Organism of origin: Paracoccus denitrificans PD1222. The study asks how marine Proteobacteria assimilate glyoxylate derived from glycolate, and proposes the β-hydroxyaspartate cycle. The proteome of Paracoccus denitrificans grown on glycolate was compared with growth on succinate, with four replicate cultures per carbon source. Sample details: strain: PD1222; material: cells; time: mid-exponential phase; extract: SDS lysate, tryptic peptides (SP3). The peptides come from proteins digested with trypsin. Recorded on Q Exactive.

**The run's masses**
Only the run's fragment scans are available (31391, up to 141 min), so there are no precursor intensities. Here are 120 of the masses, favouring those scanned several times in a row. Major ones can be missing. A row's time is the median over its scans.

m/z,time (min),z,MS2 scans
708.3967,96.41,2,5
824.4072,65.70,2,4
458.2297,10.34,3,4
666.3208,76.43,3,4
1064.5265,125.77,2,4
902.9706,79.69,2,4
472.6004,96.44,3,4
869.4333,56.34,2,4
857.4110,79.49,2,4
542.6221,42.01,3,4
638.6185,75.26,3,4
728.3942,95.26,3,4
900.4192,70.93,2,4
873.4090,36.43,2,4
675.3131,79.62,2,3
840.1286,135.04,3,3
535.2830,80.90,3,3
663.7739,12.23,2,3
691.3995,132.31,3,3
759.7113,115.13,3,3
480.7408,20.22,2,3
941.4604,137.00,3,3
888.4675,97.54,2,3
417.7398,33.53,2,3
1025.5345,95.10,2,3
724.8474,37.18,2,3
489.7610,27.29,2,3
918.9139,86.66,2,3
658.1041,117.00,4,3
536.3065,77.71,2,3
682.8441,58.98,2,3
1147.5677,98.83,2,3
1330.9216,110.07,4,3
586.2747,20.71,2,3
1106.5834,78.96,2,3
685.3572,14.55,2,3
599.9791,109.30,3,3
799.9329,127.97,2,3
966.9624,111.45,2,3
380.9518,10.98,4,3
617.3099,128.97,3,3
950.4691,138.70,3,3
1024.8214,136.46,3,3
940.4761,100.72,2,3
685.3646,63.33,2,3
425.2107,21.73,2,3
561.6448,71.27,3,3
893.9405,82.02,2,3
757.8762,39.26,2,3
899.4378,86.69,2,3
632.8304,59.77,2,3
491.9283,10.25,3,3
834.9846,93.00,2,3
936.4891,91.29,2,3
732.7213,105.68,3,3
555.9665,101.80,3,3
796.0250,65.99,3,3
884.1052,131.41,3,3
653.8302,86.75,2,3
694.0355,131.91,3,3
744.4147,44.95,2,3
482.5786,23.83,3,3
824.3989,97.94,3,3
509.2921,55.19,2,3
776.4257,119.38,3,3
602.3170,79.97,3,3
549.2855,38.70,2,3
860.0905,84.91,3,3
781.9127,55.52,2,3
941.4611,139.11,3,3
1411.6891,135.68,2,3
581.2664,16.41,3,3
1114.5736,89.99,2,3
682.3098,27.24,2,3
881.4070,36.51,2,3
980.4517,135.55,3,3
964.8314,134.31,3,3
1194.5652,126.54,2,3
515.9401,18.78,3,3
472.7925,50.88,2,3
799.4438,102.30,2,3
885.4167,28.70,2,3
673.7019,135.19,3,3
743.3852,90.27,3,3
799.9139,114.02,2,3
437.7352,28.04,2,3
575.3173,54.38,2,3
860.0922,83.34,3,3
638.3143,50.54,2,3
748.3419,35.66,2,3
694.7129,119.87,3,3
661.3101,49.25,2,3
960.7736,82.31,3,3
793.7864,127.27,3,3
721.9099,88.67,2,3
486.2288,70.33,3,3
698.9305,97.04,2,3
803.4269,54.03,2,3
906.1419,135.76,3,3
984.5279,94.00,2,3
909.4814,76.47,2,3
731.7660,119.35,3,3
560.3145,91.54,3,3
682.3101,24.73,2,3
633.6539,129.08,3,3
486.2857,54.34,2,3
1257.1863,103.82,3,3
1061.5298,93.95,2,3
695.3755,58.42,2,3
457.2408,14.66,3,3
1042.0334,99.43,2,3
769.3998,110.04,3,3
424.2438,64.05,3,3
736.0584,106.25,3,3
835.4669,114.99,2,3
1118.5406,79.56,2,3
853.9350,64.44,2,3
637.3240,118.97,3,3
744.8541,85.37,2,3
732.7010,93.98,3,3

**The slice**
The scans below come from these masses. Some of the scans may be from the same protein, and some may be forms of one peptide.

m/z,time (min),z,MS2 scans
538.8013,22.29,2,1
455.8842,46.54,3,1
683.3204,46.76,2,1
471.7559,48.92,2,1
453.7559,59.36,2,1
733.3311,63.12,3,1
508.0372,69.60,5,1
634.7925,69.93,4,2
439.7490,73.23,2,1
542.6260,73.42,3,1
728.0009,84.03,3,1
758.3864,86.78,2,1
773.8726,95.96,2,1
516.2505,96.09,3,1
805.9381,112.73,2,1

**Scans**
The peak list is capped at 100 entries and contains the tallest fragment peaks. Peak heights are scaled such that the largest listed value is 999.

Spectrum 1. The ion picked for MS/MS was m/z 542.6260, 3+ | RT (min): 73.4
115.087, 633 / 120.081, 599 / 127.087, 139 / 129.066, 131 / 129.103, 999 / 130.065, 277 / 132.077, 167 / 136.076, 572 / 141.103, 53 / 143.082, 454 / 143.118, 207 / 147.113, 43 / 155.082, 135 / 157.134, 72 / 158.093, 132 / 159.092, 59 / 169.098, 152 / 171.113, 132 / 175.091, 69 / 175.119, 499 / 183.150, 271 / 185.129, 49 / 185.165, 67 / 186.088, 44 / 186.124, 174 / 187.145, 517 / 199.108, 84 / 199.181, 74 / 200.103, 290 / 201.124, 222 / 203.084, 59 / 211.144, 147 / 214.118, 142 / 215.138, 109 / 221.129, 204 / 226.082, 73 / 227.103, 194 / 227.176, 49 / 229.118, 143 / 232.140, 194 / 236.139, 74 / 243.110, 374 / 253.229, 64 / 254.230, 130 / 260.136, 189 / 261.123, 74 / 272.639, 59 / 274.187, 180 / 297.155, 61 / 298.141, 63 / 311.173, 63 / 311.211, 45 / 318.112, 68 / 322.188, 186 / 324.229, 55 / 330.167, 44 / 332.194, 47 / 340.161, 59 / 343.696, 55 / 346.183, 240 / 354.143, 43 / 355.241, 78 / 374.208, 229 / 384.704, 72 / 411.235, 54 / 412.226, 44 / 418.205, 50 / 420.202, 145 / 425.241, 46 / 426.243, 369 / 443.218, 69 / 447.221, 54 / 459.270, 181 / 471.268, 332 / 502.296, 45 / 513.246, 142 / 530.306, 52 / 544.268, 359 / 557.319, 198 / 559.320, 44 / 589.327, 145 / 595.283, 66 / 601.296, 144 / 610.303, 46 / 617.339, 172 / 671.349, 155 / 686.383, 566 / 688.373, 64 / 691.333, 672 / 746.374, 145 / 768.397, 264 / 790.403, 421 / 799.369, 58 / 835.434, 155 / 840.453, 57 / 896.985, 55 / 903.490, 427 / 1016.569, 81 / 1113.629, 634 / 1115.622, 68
Interpretation: AAGANQPILVFTMHR
Estimated confidence: near certain
Close rivals: n/a
Protein: Two component transcriptional regulator, LuxR family (Pden_1784, A1B2Y7)
Fragment matches: 175.119 y1 | 443.218 y3 | 544.268 y4 | 272.639 y4(2+) | 691.333 y5 | 790.403 y6 | 903.490 y7 | 1016.569 y8 | 1113.629 y9 | 557.319 y9(2+) | 143.082 b2 | 200.103 b3 | 513.246 b6 | 610.303 b7 | 158.093 y1-NH3 | 115.087 a2 | 243.110 internal GAN | 324.229 internal PIL | 340.161 internal NQP | 120.081 imm(F)

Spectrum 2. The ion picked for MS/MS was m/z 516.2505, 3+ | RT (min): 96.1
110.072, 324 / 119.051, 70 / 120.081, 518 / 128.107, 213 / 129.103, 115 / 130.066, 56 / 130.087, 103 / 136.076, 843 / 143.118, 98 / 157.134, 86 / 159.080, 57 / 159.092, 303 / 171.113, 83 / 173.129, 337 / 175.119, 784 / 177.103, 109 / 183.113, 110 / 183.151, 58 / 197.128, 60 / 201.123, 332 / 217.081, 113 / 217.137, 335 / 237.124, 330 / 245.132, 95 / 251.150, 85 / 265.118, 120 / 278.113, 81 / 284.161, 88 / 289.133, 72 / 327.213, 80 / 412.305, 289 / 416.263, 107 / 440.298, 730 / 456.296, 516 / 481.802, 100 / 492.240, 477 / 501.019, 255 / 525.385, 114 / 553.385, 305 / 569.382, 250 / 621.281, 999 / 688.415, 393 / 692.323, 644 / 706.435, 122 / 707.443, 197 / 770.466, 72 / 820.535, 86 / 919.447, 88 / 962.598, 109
Interpretation: VTTYYNLAEWMR
Estimated confidence: near certain
Close rivals: n/a
Protein: SnoaL-like domain-containing protein (Pden_2128, A1B3X6)
Fragment matches: 175.119 y1 | 492.240 y3 | 621.281 y4 | 692.323 y5 | 919.447 y7 | 201.123 b2 | 289.133 y2-NH3 | 183.113 b2-H2O | 284.161 b3-H2O | 173.129 a2 | 237.124 internal TY-CO | 265.118 internal TY | 278.113 internal YN | 136.076 imm(Y) | 159.092 imm(W)

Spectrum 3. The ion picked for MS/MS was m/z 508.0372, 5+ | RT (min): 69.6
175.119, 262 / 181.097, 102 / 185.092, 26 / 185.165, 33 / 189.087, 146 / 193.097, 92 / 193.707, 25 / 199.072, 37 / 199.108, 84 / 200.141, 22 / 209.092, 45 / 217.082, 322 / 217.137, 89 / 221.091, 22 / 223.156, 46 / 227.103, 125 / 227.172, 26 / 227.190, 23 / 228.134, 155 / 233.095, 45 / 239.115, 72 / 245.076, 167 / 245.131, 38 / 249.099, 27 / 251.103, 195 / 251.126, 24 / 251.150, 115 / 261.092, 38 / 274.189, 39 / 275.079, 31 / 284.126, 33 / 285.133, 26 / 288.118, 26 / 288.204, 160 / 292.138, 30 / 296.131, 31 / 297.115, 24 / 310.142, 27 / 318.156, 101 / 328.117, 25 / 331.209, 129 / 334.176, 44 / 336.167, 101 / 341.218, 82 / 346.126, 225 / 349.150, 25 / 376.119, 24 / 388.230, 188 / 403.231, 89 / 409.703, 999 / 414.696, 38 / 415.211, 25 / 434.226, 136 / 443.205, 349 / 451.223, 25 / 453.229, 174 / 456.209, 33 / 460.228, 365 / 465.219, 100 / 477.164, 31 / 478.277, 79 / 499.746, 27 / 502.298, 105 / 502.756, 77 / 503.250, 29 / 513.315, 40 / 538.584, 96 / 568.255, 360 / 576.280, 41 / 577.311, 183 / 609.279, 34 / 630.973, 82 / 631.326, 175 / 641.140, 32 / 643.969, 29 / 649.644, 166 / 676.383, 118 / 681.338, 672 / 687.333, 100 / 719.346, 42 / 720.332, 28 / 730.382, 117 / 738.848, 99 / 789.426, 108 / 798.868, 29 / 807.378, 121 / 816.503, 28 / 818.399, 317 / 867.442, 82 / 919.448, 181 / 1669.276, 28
Interpretation: TDEMLGYLHDEVEHHVNEGGVR
Estimated confidence: near certain
Close rivals: n/a
Protein: SnoaL-like domain-containing protein (Pden_2128, A1B3X6)
Fragment matches: 175.119 y1 | 274.189 y2 | 331.209 y3 | 388.230 y4 | 631.326 y6 | 730.382 y7 | 867.442 y8 | 434.226 y8(2+) | 502.756 y9(2+) | 681.338 y12(2+) | 738.848 y13(2+) | 807.378 y14(2+) | 538.584 y14(3+) | 576.280 y15(3+) | 649.644 y17(3+) | 687.333 y18(3+) | 217.082 b2 | 346.126 b3 | 477.164 b4 | 798.868 y14-NH3(2+) | 199.072 b2-H2O | 328.117 b3-H2O | 189.087 a2 | 334.176 internal LGY | 376.119 internal DEM | 465.219 internal MLGY

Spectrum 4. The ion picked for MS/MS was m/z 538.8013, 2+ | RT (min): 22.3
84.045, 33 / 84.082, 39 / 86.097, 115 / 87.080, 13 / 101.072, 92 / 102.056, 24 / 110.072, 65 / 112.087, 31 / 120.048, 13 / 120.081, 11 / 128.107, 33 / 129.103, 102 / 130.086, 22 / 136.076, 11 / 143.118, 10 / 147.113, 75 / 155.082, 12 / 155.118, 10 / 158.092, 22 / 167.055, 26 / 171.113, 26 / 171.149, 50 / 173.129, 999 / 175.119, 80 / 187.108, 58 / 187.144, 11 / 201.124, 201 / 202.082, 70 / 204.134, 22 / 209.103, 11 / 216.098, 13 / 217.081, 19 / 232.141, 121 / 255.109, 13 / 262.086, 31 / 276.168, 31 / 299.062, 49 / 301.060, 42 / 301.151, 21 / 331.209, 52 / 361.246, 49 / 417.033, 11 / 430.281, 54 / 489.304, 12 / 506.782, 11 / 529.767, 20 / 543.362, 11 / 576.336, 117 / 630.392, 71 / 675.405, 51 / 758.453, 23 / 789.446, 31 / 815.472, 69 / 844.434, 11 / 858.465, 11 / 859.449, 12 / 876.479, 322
Interpretation: TVSNVSQTLK
Estimated confidence: near certain
Close rivals: n/a
Protein: Two component transcriptional regulator, LuxR family (Pden_1784, A1B2Y7)
Fragment matches: 147.113 y1 | 361.246 y3 | 489.304 y4 | 576.336 y5 | 675.405 y6 | 789.446 y7 | 876.479 y8 | 201.124 b2 | 129.103 y1-H2O | 130.086 y1-NH3 | 858.465 y8-H2O | 859.449 y8-NH3 | 173.129 a2 | 187.108 internal VS | 202.082 internal SN | 216.098 internal SQ | 301.151 internal VSN | 84.045 imm(Q-NH3) | 84.082 imm(K-NH3) | 86.097 imm(L/I) | 101.072 imm(Q)

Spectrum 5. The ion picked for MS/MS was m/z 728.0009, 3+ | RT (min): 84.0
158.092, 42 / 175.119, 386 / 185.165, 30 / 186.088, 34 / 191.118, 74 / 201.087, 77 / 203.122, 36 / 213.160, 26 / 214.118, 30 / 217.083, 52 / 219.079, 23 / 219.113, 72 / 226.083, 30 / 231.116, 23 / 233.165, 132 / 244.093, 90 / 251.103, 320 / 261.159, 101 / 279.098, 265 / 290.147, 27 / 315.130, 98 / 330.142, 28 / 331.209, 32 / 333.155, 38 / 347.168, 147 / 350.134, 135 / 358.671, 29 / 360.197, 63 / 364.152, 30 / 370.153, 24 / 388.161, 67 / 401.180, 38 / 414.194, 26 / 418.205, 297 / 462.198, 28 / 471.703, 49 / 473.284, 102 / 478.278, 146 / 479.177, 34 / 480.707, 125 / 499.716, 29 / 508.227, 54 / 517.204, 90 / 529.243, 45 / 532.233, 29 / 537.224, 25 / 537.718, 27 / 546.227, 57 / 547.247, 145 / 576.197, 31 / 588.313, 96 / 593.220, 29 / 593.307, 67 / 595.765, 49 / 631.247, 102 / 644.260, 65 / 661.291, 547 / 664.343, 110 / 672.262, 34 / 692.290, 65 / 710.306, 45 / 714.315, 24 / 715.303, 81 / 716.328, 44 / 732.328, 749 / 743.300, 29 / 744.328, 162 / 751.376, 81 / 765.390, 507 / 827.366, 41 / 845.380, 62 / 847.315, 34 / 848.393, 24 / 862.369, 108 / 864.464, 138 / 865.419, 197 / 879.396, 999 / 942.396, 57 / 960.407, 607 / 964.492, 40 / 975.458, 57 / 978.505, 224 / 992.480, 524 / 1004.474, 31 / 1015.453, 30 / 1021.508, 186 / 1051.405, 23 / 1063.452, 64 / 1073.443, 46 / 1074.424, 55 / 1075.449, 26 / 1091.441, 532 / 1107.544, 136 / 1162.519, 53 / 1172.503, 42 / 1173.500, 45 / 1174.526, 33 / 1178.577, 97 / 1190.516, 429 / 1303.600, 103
Interpretation: SYHENLTDMVIFANEAGDR
Estimated confidence: near certain
Close rivals: n/a
Protein: SnoaL-like domain-containing protein (Pden_2128, A1B3X6)
Fragment matches: 175.119 y1 | 290.147 y2 | 347.168 y3 | 418.205 y4 | 547.247 y5 | 661.291 y6 | 732.328 y7 | 879.396 y8 | 992.480 y9 | 251.103 b2 | 388.161 b3 | 517.204 b4 | 631.247 b5 | 744.328 b6 | 845.380 b7 | 960.407 b8 | 480.707 b8(2+) | 1091.441 b9 | 546.227 b9(2+) | 1190.516 b10 | 595.765 b10(2+) | 1303.600 b11 | 158.092 y1-NH3 | 330.142 y3-NH3 | 401.180 y4-NH3 | 644.260 y6-NH3 | 714.315 y7-H2O | 715.303 y7-NH3 | 862.369 y8-NH3 | 975.458 y9-NH3 | 370.153 b3-H2O | 827.366 b7-H2O | 942.396 b8-H2O | 471.703 b8-H2O(2+) | 1073.443 b9-H2O | 1074.424 b9-NH3 | 537.224 b9-H2O(2+) | 537.718 b9-NH3(2+) | 1172.503 b10-H2O | 1173.500 b10-NH3 | 1063.452 a9 | 1162.519 a10 | 185.165 internal VI-CO | 186.088 internal AN | 191.118 internal FA-CO | 201.087 internal EA | 203.122 internal MV-CO | 213.160 internal VI | 217.083 internal TD | 219.113 internal FA | 226.083 internal EN-H2O | 231.116 internal MV | 233.165 internal IF-CO | 244.093 internal EN | 261.159 internal IF | 315.130 internal ANE | 333.155 internal FAN | 462.198 internal FANE
Apparently also in the isolation window: DSNETDNAFGIGVNYDLGGAR, charge 3, m/z 729.00; its peaks: 360.197 y4 | 473.284 y5 | 588.313 y6 | 751.376 y7 | 865.419 y8 | 964.492 y9 | 1021.508 y10

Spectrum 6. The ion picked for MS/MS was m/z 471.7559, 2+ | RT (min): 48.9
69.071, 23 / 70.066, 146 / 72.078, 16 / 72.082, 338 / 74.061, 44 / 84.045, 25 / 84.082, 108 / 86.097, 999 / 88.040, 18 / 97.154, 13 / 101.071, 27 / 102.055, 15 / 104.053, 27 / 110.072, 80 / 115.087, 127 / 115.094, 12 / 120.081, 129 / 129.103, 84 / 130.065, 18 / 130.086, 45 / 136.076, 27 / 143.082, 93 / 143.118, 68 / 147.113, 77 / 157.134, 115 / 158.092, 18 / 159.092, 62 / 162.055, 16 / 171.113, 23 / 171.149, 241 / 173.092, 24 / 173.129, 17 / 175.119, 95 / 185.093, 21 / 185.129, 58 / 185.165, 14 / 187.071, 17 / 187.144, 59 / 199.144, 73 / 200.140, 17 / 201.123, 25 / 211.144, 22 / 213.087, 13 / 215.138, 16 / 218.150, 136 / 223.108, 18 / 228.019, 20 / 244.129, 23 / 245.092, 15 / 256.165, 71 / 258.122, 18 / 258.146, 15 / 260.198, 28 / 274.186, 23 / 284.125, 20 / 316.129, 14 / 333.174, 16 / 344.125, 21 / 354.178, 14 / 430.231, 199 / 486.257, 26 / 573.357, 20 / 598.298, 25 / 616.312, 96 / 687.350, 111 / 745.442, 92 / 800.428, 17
Interpretation: AAIAWPDAK
Estimated confidence: near certain
Close rivals: n/a
Protein: Multisubunit potassium/proton antiporter, PhaB subunit / multisubunit potassium/proton antiporter, PhaA subunit (Pden_0697, A1AZW5)
Fragment matches: 147.113 y1 | 218.150 y2 | 333.174 y3 | 430.231 y4 | 616.312 y5 | 687.350 y6 | 800.428 y7 | 143.082 b2 | 256.165 b3 | 129.103 y1-H2O | 130.086 y1-NH3 | 200.140 y2-H2O | 201.123 y2-NH3 | 598.298 y5-H2O | 115.087 a2 | 157.134 internal AI-CO | 185.093 internal PD-CO | 185.129 internal AI | 187.071 internal DA | 213.087 internal PD | 258.122 internal AW | 284.125 internal PDA | 70.066 imm(P) | 84.082 imm(K-NH3) | 86.097 imm(L/I) | 88.040 imm(D) | 159.092 imm(W)

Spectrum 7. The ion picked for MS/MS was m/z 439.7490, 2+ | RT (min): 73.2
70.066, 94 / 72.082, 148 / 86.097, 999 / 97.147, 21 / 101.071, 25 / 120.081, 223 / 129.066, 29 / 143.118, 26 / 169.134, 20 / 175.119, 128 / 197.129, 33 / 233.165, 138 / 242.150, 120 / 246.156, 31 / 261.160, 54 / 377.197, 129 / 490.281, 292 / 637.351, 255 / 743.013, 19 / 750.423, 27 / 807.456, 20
Interpretation: AGLFLMAR
Estimated confidence: near certain
Close rivals: n/a
Protein: Multisubunit potassium/proton antiporter, PhaB subunit / multisubunit potassium/proton antiporter, PhaA subunit (Pden_0697, A1AZW5)
Fragment matches: 175.119 y1 | 246.156 y2 | 377.197 y3 | 490.281 y4 | 637.351 y5 | 807.456 y7 | 129.066 b2 | 242.150 b3 | 101.071 a2 | 233.165 internal LF-CO | 261.160 internal LF | 86.097 imm(L/I) | 120.081 imm(F)

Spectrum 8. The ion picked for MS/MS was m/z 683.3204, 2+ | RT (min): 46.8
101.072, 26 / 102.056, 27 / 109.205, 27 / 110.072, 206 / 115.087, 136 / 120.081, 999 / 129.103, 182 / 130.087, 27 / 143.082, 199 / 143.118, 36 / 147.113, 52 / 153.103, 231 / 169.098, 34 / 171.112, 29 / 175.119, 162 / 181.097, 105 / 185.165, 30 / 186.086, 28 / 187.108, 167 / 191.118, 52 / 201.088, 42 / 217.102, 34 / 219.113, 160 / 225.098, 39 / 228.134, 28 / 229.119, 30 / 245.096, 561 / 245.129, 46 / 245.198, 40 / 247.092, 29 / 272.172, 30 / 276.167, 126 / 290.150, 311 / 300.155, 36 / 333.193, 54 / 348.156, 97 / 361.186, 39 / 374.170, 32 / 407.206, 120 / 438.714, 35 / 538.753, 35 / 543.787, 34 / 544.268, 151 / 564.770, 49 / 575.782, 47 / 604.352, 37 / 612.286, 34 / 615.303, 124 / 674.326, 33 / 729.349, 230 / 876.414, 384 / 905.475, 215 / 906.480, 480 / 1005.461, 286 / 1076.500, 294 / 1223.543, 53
Interpretation: AAFAEFNAHMTR
Estimated confidence: near certain
Close rivals: n/a
Protein: SnoaL-like domain-containing protein (Pden_2128, A1B3X6)
Fragment matches: 175.119 y1 | 276.167 y2 | 407.206 y3 | 544.268 y4 | 615.303 y5 | 729.349 y6 | 876.414 y7 | 438.714 y7(2+) | 1005.461 y8 | 1076.500 y9 | 538.753 y9(2+) | 612.286 y10(2+) | 143.082 b2 | 290.150 b3 | 361.186 b4 | 115.087 a2 | 333.193 a4 | 674.326 prec-H2O(2+) | 186.086 internal NA | 191.118 internal AF-CO | 201.088 internal AE | 219.113 internal AF | 348.156 internal FAE | 102.056 imm(E) | 110.072 imm(H) | 120.081 imm(F)

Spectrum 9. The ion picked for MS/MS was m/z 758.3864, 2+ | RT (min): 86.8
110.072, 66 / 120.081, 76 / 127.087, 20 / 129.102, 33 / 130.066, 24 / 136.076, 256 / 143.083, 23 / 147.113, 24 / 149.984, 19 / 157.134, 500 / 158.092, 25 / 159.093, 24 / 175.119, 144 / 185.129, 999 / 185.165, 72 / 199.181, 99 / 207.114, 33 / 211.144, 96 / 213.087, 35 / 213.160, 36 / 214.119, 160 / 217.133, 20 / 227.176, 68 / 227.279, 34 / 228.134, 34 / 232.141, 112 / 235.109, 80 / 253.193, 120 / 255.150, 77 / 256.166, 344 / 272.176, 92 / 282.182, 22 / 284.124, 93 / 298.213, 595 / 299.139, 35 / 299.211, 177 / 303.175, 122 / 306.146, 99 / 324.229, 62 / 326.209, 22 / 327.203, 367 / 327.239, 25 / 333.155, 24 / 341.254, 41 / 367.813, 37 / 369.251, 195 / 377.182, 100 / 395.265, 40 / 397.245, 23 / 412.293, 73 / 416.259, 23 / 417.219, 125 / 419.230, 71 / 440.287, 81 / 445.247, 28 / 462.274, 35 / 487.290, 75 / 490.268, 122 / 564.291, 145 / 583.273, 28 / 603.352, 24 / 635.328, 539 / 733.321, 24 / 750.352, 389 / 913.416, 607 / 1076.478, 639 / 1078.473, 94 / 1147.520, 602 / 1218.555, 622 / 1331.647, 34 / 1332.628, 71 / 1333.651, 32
Interpretation: ALIAAYYDAFNAGR
Estimated confidence: near certain
Close rivals: n/a
Protein: SnoaL-like domain-containing protein (Pden_2128, A1B3X6)
Fragment matches: 175.119 y1 | 232.141 y2 | 303.175 y3 | 417.219 y4 | 564.291 y5 | 635.328 y6 | 750.352 y7 | 913.416 y8 | 1076.478 y9 | 1147.520 y10 | 1218.555 y11 | 1331.647 y12 | 185.129 b2 | 298.213 b3 | 369.251 b4 | 440.287 b5 | 603.352 b6 | 158.092 y1-NH3 | 733.321 y7-NH3 | 157.134 a2 | 341.254 a4 | 412.293 a5 | 143.083 internal AA | 199.181 internal LI-CO | 207.114 internal AY-CO | 227.176 internal LI | 235.109 internal AY | 256.166 internal IAA | 306.146 internal AAY | 333.155 internal AFN | 419.230 internal IAAY | 120.081 imm(F) | 136.076 imm(Y)

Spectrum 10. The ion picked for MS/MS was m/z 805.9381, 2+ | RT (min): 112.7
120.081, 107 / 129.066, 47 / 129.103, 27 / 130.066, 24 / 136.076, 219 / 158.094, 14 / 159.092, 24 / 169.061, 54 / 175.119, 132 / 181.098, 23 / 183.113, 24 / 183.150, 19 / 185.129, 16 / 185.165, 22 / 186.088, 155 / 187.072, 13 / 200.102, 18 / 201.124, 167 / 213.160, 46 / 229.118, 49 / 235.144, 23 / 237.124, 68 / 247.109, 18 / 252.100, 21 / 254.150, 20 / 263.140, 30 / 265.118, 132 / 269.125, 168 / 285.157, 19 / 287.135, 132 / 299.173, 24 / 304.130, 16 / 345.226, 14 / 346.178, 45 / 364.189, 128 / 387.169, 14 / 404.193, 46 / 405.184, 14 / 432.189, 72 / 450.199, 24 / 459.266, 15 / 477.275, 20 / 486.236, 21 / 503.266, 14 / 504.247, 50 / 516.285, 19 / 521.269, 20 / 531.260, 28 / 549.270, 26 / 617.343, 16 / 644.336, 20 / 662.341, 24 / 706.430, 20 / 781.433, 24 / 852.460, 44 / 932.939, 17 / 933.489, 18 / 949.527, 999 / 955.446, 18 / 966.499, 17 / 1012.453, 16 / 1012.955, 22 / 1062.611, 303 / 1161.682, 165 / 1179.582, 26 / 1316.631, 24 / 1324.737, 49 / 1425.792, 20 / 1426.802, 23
Interpretation: GQTYVLPAGAFFAIR
Estimated confidence: near certain
Close rivals: n/a
Protein: SnoaL-like domain-containing protein (Pden_2128, A1B3X6)
Fragment matches: 175.119 y1 | 781.433 y7 | 949.527 y9 | 1062.611 y10 | 1161.682 y11 | 1324.737 y12 | 1425.792 y13 | 186.088 b2 | 287.135 b3 | 450.199 b4 | 549.270 b5 | 169.061 b2-NH3 | 269.125 b3-H2O | 432.189 b4-H2O | 531.260 b5-H2O | 644.336 b6-H2O | 158.094 a2 | 521.269 a5 | 129.066 internal AG | 185.129 internal AI | 185.165 internal VL-CO | 200.102 internal AGA | 213.160 internal VL | 235.144 internal YV-CO | 237.124 internal TY-CO | 247.109 internal TY-H2O | 263.140 internal YV | 265.118 internal TY | 346.178 internal TYV-H2O | 364.189 internal TYV | 477.275 internal TYVL | 120.081 imm(F) | 136.076 imm(Y) | 1426.802 y13+i

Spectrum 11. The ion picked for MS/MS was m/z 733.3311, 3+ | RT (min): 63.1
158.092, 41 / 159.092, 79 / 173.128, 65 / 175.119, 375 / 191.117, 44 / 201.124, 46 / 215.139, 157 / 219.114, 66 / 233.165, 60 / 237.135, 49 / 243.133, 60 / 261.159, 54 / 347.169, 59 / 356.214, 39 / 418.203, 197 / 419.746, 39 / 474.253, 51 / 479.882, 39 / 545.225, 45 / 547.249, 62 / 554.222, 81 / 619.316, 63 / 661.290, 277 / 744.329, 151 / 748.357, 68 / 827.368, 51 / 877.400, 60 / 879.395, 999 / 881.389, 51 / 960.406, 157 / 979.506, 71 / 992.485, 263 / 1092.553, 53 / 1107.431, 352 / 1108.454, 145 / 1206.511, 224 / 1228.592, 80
Compared with scan 5, this peptide measures about 15.99 Da heavier. Recurring here: scan 5's b8, y1, y3, y4, y5, y6, y8 and y9. Moved by the same mass, divided by the ion's charge: that scan's b9 to 1107.431, b9(2+) to 554.222, b10 to 1206.511.
Interpretation: SYHENLTDM[Oxidation]VIFANEAGDR
Estimated confidence: near certain
Close rivals: n/a
Protein: SnoaL-like domain-containing protein (Pden_2128, A1B3X6)
Fragment matches: 175.119 y1 | 347.169 y3 | 418.203 y4 | 547.249 y5 | 661.290 y6 | 879.395 y8 | 992.485 y9 | 744.329 b6 | 960.406 b8 | 1107.431 b9 | 554.222 b9(2+) | 1206.511 b10 | 158.092 y1-NH3 | 827.368 b7-H2O | 545.225 b9-H2O(2+) | 191.117 internal FA-CO | 215.139 internal LT | 219.114 internal FA | 233.165 internal IF-CO | 261.159 internal IF

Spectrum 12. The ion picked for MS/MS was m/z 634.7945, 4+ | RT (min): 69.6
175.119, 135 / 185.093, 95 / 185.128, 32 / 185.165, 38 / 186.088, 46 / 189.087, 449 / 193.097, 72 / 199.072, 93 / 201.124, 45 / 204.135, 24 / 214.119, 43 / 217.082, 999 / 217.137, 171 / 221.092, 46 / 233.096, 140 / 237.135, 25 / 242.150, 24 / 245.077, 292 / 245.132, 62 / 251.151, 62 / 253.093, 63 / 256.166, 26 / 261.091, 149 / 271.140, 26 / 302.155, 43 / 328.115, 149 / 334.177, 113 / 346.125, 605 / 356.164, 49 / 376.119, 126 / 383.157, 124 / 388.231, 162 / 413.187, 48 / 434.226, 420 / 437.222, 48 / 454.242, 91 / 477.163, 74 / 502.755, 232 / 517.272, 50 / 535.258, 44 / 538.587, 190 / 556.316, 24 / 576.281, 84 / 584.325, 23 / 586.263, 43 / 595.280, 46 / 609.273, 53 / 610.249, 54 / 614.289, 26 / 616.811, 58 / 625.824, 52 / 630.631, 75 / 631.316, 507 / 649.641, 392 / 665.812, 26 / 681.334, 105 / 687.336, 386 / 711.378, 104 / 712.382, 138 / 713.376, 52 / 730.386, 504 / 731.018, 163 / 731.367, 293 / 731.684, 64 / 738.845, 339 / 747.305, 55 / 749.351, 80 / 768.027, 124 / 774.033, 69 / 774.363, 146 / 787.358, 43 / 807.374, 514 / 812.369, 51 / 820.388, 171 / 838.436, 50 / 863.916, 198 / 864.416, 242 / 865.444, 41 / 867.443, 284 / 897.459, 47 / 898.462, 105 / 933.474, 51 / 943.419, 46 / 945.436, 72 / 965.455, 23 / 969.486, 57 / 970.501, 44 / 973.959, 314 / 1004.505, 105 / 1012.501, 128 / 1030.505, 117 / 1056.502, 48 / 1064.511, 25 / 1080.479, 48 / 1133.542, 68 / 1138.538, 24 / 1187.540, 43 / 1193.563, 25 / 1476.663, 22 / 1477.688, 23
The same neutral mass as scan 3, at another charge and at about the same time. Recurring here: that scan's y9(2+), y12(2+), y13(2+), y14(2+), y14(3+), y15(3+), y17(3+) and y18(3+).
Interpretation: TDEMLGYLHDEVEHHVNEGGVR
Estimated confidence: near certain
Close rivals: n/a
Protein: SnoaL-like domain-containing protein (Pden_2128, A1B3X6)
Fragment matches: 175.119 y1 | 388.231 y4 | 517.272 y5 | 631.316 y6 | 730.386 y7 | 867.443 y8 | 434.226 y8(2+) | 1004.505 y9 | 502.755 y9(2+) | 1133.542 y10 | 616.811 y11(2+) | 681.334 y12(2+) | 738.845 y13(2+) | 807.374 y14(2+) | 538.587 y14(3+) | 863.916 y15(2+) | 576.281 y15(3+) | 630.631 y16(3+) | 973.959 y17(2+) | 649.641 y17(3+) | 1030.505 y18(2+) | 687.336 y18(3+) | 731.018 y19(3+) | 774.033 y20(3+) | 812.369 y21(3+) | 217.082 b2 | 346.125 b3 | 477.163 b4 | 614.289 y6-NH3 | 965.455 y17-NH3(2+) | 199.072 b2-H2O | 328.115 b3-H2O | 189.087 a2 | 193.097 internal GY-CO | 214.119 internal VN | 217.137 internal ML-CO | 221.092 internal GY | 233.096 internal EM-CO | 237.135 internal HV | 245.077 internal DE | 245.132 internal ML | 251.151 internal LH | 253.093 internal HD | 261.091 internal EM | 302.155 internal MLG | 334.177 internal LGY | 376.119 internal DEM | 774.363 y20(3+)+i | 864.416 y15(2+)+i
Apparently also in the isolation window: EKGALGPGQMIAVDMAEGK, charge 3, m/z 634.65; its peaks: 204.135 y2 | 535.258 y5 | 749.351 y7 | 820.388 y8 | 933.474 y9 | 969.486 b10 | 1064.511 y10

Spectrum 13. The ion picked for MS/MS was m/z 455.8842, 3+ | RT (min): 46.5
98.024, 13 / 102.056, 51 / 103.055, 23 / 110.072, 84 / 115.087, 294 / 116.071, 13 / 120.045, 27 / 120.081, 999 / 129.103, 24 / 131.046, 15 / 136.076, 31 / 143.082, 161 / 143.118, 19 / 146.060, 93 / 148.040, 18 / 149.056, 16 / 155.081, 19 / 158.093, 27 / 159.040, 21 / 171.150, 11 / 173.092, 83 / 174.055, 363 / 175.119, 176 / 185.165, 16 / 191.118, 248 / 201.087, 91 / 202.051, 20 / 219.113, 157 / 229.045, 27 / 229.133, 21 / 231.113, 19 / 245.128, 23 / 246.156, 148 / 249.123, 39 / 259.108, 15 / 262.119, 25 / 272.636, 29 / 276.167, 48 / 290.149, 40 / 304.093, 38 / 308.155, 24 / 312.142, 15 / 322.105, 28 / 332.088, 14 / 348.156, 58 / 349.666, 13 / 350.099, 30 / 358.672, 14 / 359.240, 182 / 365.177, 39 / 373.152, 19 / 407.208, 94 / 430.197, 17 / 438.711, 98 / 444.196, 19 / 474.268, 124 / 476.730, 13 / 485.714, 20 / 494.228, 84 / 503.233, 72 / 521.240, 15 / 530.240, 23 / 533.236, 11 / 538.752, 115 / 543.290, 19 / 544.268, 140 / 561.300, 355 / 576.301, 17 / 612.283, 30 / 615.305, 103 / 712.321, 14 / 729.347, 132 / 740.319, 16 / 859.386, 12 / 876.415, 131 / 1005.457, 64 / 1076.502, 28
The same neutral mass as scan 8, in a different charge state and at about the same time. Shared peaks include that scan's y5, y6, y7, y7(2+), y8, y9, y9(2+) and y10(2+).
Interpretation: AAFAEFNAHMTR
Estimated confidence: near certain
Close rivals: n/a
Protein: SnoaL-like domain-containing protein (Pden_2128, A1B3X6)
Fragment matches: 175.119 y1 | 276.167 y2 | 407.208 y3 | 544.268 y4 | 272.636 y4(2+) | 615.305 y5 | 308.155 y5(2+) | 729.347 y6 | 365.177 y6(2+) | 876.415 y7 | 438.711 y7(2+) | 1005.457 y8 | 503.233 y8(2+) | 1076.502 y9 | 538.752 y9(2+) | 612.283 y10(2+) | 143.082 b2 | 290.149 b3 | 158.093 y1-NH3 | 712.321 y6-NH3 | 859.386 y7-NH3 | 430.197 y7-NH3(2+) | 494.228 y8-H2O(2+) | 530.240 y9-NH3(2+) | 115.087 a2 | 173.092 internal AE-CO | 191.118 internal AF-CO | 201.087 internal AE | 219.113 internal AF | 262.119 internal FN | 348.156 internal FAE | 102.056 imm(E) | 110.072 imm(H) | 120.081 imm(F)

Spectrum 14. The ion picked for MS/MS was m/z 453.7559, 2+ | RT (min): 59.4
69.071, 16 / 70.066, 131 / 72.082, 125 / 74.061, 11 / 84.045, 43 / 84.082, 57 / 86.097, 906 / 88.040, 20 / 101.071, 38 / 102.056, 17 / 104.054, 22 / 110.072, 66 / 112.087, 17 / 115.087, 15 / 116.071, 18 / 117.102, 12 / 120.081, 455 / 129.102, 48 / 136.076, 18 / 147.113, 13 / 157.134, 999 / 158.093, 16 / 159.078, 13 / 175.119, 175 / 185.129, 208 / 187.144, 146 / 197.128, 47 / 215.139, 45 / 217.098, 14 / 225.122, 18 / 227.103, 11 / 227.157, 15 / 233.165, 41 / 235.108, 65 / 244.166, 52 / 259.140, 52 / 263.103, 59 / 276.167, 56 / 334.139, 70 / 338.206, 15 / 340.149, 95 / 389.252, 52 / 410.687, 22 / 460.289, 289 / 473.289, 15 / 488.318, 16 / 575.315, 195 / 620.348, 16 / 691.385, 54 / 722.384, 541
Interpretation: AIFDAITR
Estimated confidence: near certain
Close rivals: n/a
Protein: Multisubunit potassium/proton antiporter, PhaB subunit / multisubunit potassium/proton antiporter, PhaA subunit (Pden_0697, A1AZW5)
Fragment matches: 175.119 y1 | 276.167 y2 | 389.252 y3 | 460.289 y4 | 575.315 y5 | 722.384 y6 | 185.129 b2 | 158.093 y1-NH3 | 259.140 y2-NH3 | 157.134 a2 | 187.144 internal IT-CO | 197.128 internal IT-H2O | 215.139 internal IT | 235.108 internal FD-CO | 263.103 internal FD | 334.139 internal FDA | 74.061 imm(T) | 86.097 imm(L/I) | 88.040 imm(D) | 112.087 imm(R-NH3) | 120.081 imm(F)

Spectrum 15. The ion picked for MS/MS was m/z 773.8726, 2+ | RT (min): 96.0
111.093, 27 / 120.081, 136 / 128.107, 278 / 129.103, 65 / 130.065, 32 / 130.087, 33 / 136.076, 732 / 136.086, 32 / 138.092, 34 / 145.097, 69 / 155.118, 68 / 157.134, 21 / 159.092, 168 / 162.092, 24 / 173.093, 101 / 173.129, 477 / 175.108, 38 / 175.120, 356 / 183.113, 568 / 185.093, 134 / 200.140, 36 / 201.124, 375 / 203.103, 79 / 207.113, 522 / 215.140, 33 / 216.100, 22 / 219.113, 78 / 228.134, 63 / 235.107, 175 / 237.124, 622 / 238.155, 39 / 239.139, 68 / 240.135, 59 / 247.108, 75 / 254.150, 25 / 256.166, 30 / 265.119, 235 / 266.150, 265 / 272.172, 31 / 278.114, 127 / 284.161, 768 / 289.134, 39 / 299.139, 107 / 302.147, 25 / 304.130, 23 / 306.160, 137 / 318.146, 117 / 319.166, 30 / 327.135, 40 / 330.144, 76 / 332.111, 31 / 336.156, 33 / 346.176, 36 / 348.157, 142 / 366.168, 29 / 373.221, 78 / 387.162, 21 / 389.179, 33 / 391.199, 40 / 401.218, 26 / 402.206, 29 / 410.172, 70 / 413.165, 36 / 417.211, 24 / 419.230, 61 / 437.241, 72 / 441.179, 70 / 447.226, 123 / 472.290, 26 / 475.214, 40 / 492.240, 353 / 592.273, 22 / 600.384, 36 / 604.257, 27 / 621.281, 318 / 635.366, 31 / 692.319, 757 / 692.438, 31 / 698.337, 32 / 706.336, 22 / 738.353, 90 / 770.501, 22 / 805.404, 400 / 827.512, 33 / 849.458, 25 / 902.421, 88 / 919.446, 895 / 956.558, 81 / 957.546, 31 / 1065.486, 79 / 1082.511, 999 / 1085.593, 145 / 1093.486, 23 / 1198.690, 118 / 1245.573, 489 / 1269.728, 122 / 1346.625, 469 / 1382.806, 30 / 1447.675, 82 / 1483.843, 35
Same neutral mass as scan 2, in a different charge state and at about the same time. The peaks in common include that scan's b2, y1, y3, y4, y5 and y7.
Interpretation: VTTYYNLAEWMR
Estimated confidence: near certain
Close rivals: n/a
Protein: SnoaL-like domain-containing protein (Pden_2128, A1B3X6)
Fragment matches: 175.120 y1 | 306.160 y2 | 492.240 y3 | 621.281 y4 | 692.319 y5 | 805.404 y6 | 919.446 y7 | 1082.511 y8 | 1245.573 y9 | 1346.625 y10 | 1447.675 y11 | 201.124 b2 | 289.134 y2-NH3 | 475.214 y3-NH3 | 604.257 y4-NH3 | 902.421 y7-NH3 | 1065.486 y8-NH3 | 183.113 b2-H2O | 284.161 b3-H2O | 447.226 b4-H2O | 173.129 a2 | 175.108 internal TT-CO | 185.093 internal TT-H2O | 200.140 internal NL-CO | 203.103 internal TT | 228.134 internal NL | 237.124 internal TY-CO | 247.108 internal TY-H2O | 265.119 internal TY | 278.114 internal YN | 299.139 internal YY-CO | 327.135 internal YY | 348.157 internal TTY-H2O | 366.168 internal TTY | 391.199 internal YNL | 441.179 internal YYN | 136.076 imm(Y) | 159.092 imm(W)

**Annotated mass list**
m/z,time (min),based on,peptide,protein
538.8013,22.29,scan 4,TVSNVSQTLK,"Two component transcriptional regulator, LuxR family (A1B2Y7)"
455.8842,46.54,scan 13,AAFAEFNAHMTR,SnoaL-like domain-containing protein (A1B3X6)
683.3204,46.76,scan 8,AAFAEFNAHMTR,SnoaL-like domain-containing protein (A1B3X6)
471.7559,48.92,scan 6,AAIAWPDAK,"Multisubunit potassium/proton antiporter, PhaB subunit / multisubunit potassium/proton antiporter, PhaA subunit (A1AZW5)"
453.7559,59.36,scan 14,AIFDAITR,"Multisubunit potassium/proton antiporter, PhaB subunit / multisubunit potassium/proton antiporter, PhaA subunit (A1AZW5)"
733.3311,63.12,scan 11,SYHENLTDM[Oxidation]VIFANEAGDR,SnoaL-like domain-containing protein (A1B3X6)
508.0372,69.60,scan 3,TDEMLGYLHDEVEHHVNEGGVR,SnoaL-like domain-containing protein (A1B3X6)
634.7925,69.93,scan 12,TDEMLGYLHDEVEHHVNEGGVR,SnoaL-like domain-containing protein (A1B3X6)
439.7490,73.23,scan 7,AGLFLMAR,"Multisubunit potassium/proton antiporter, PhaB subunit / multisubunit potassium/proton antiporter, PhaA subunit (A1AZW5)"
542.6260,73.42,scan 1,AAGANQPILVFTMHR,"Two component transcriptional regulator, LuxR family (A1B2Y7)"
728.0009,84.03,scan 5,SYHENLTDMVIFANEAGDR,SnoaL-like domain-containing protein (A1B3X6)
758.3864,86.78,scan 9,ALIAAYYDAFNAGR,SnoaL-like domain-containing protein (A1B3X6)
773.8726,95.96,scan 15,VTTYYNLAEWMR,SnoaL-like domain-containing protein (A1B3X6)
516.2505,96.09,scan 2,VTTYYNLAEWMR,SnoaL-like domain-containing protein (A1B3X6)
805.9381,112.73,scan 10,GQTYVLPAGAFFAIR,SnoaL-like domain-containing protein (A1B3X6)

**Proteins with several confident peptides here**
- Scans 1 and 4: 2 peptides of Two component transcriptional regulator, LuxR family (Pden_1784, A1B2Y7). These scans cover residues 82-96 and 189-198 of its 224 residues.
- Scans 2, 3, 5, 8, 9, 10, 11, 12, 13 and 15: 6 peptides of SnoaL-like domain-containing protein (Pden_2128, A1B3X6). These scans cover residues 5-40, 44-74, 97-111 and 118-129 of its 133 residues.
- Scans 6, 7 and 14: 3 peptides of Multisubunit potassium/proton antiporter, PhaB subunit / multisubunit potassium/proton antiporter, PhaA subunit (Pden_0697, A1AZW5). These scans cover residues 252-259 and 529-545 of its 946 residues.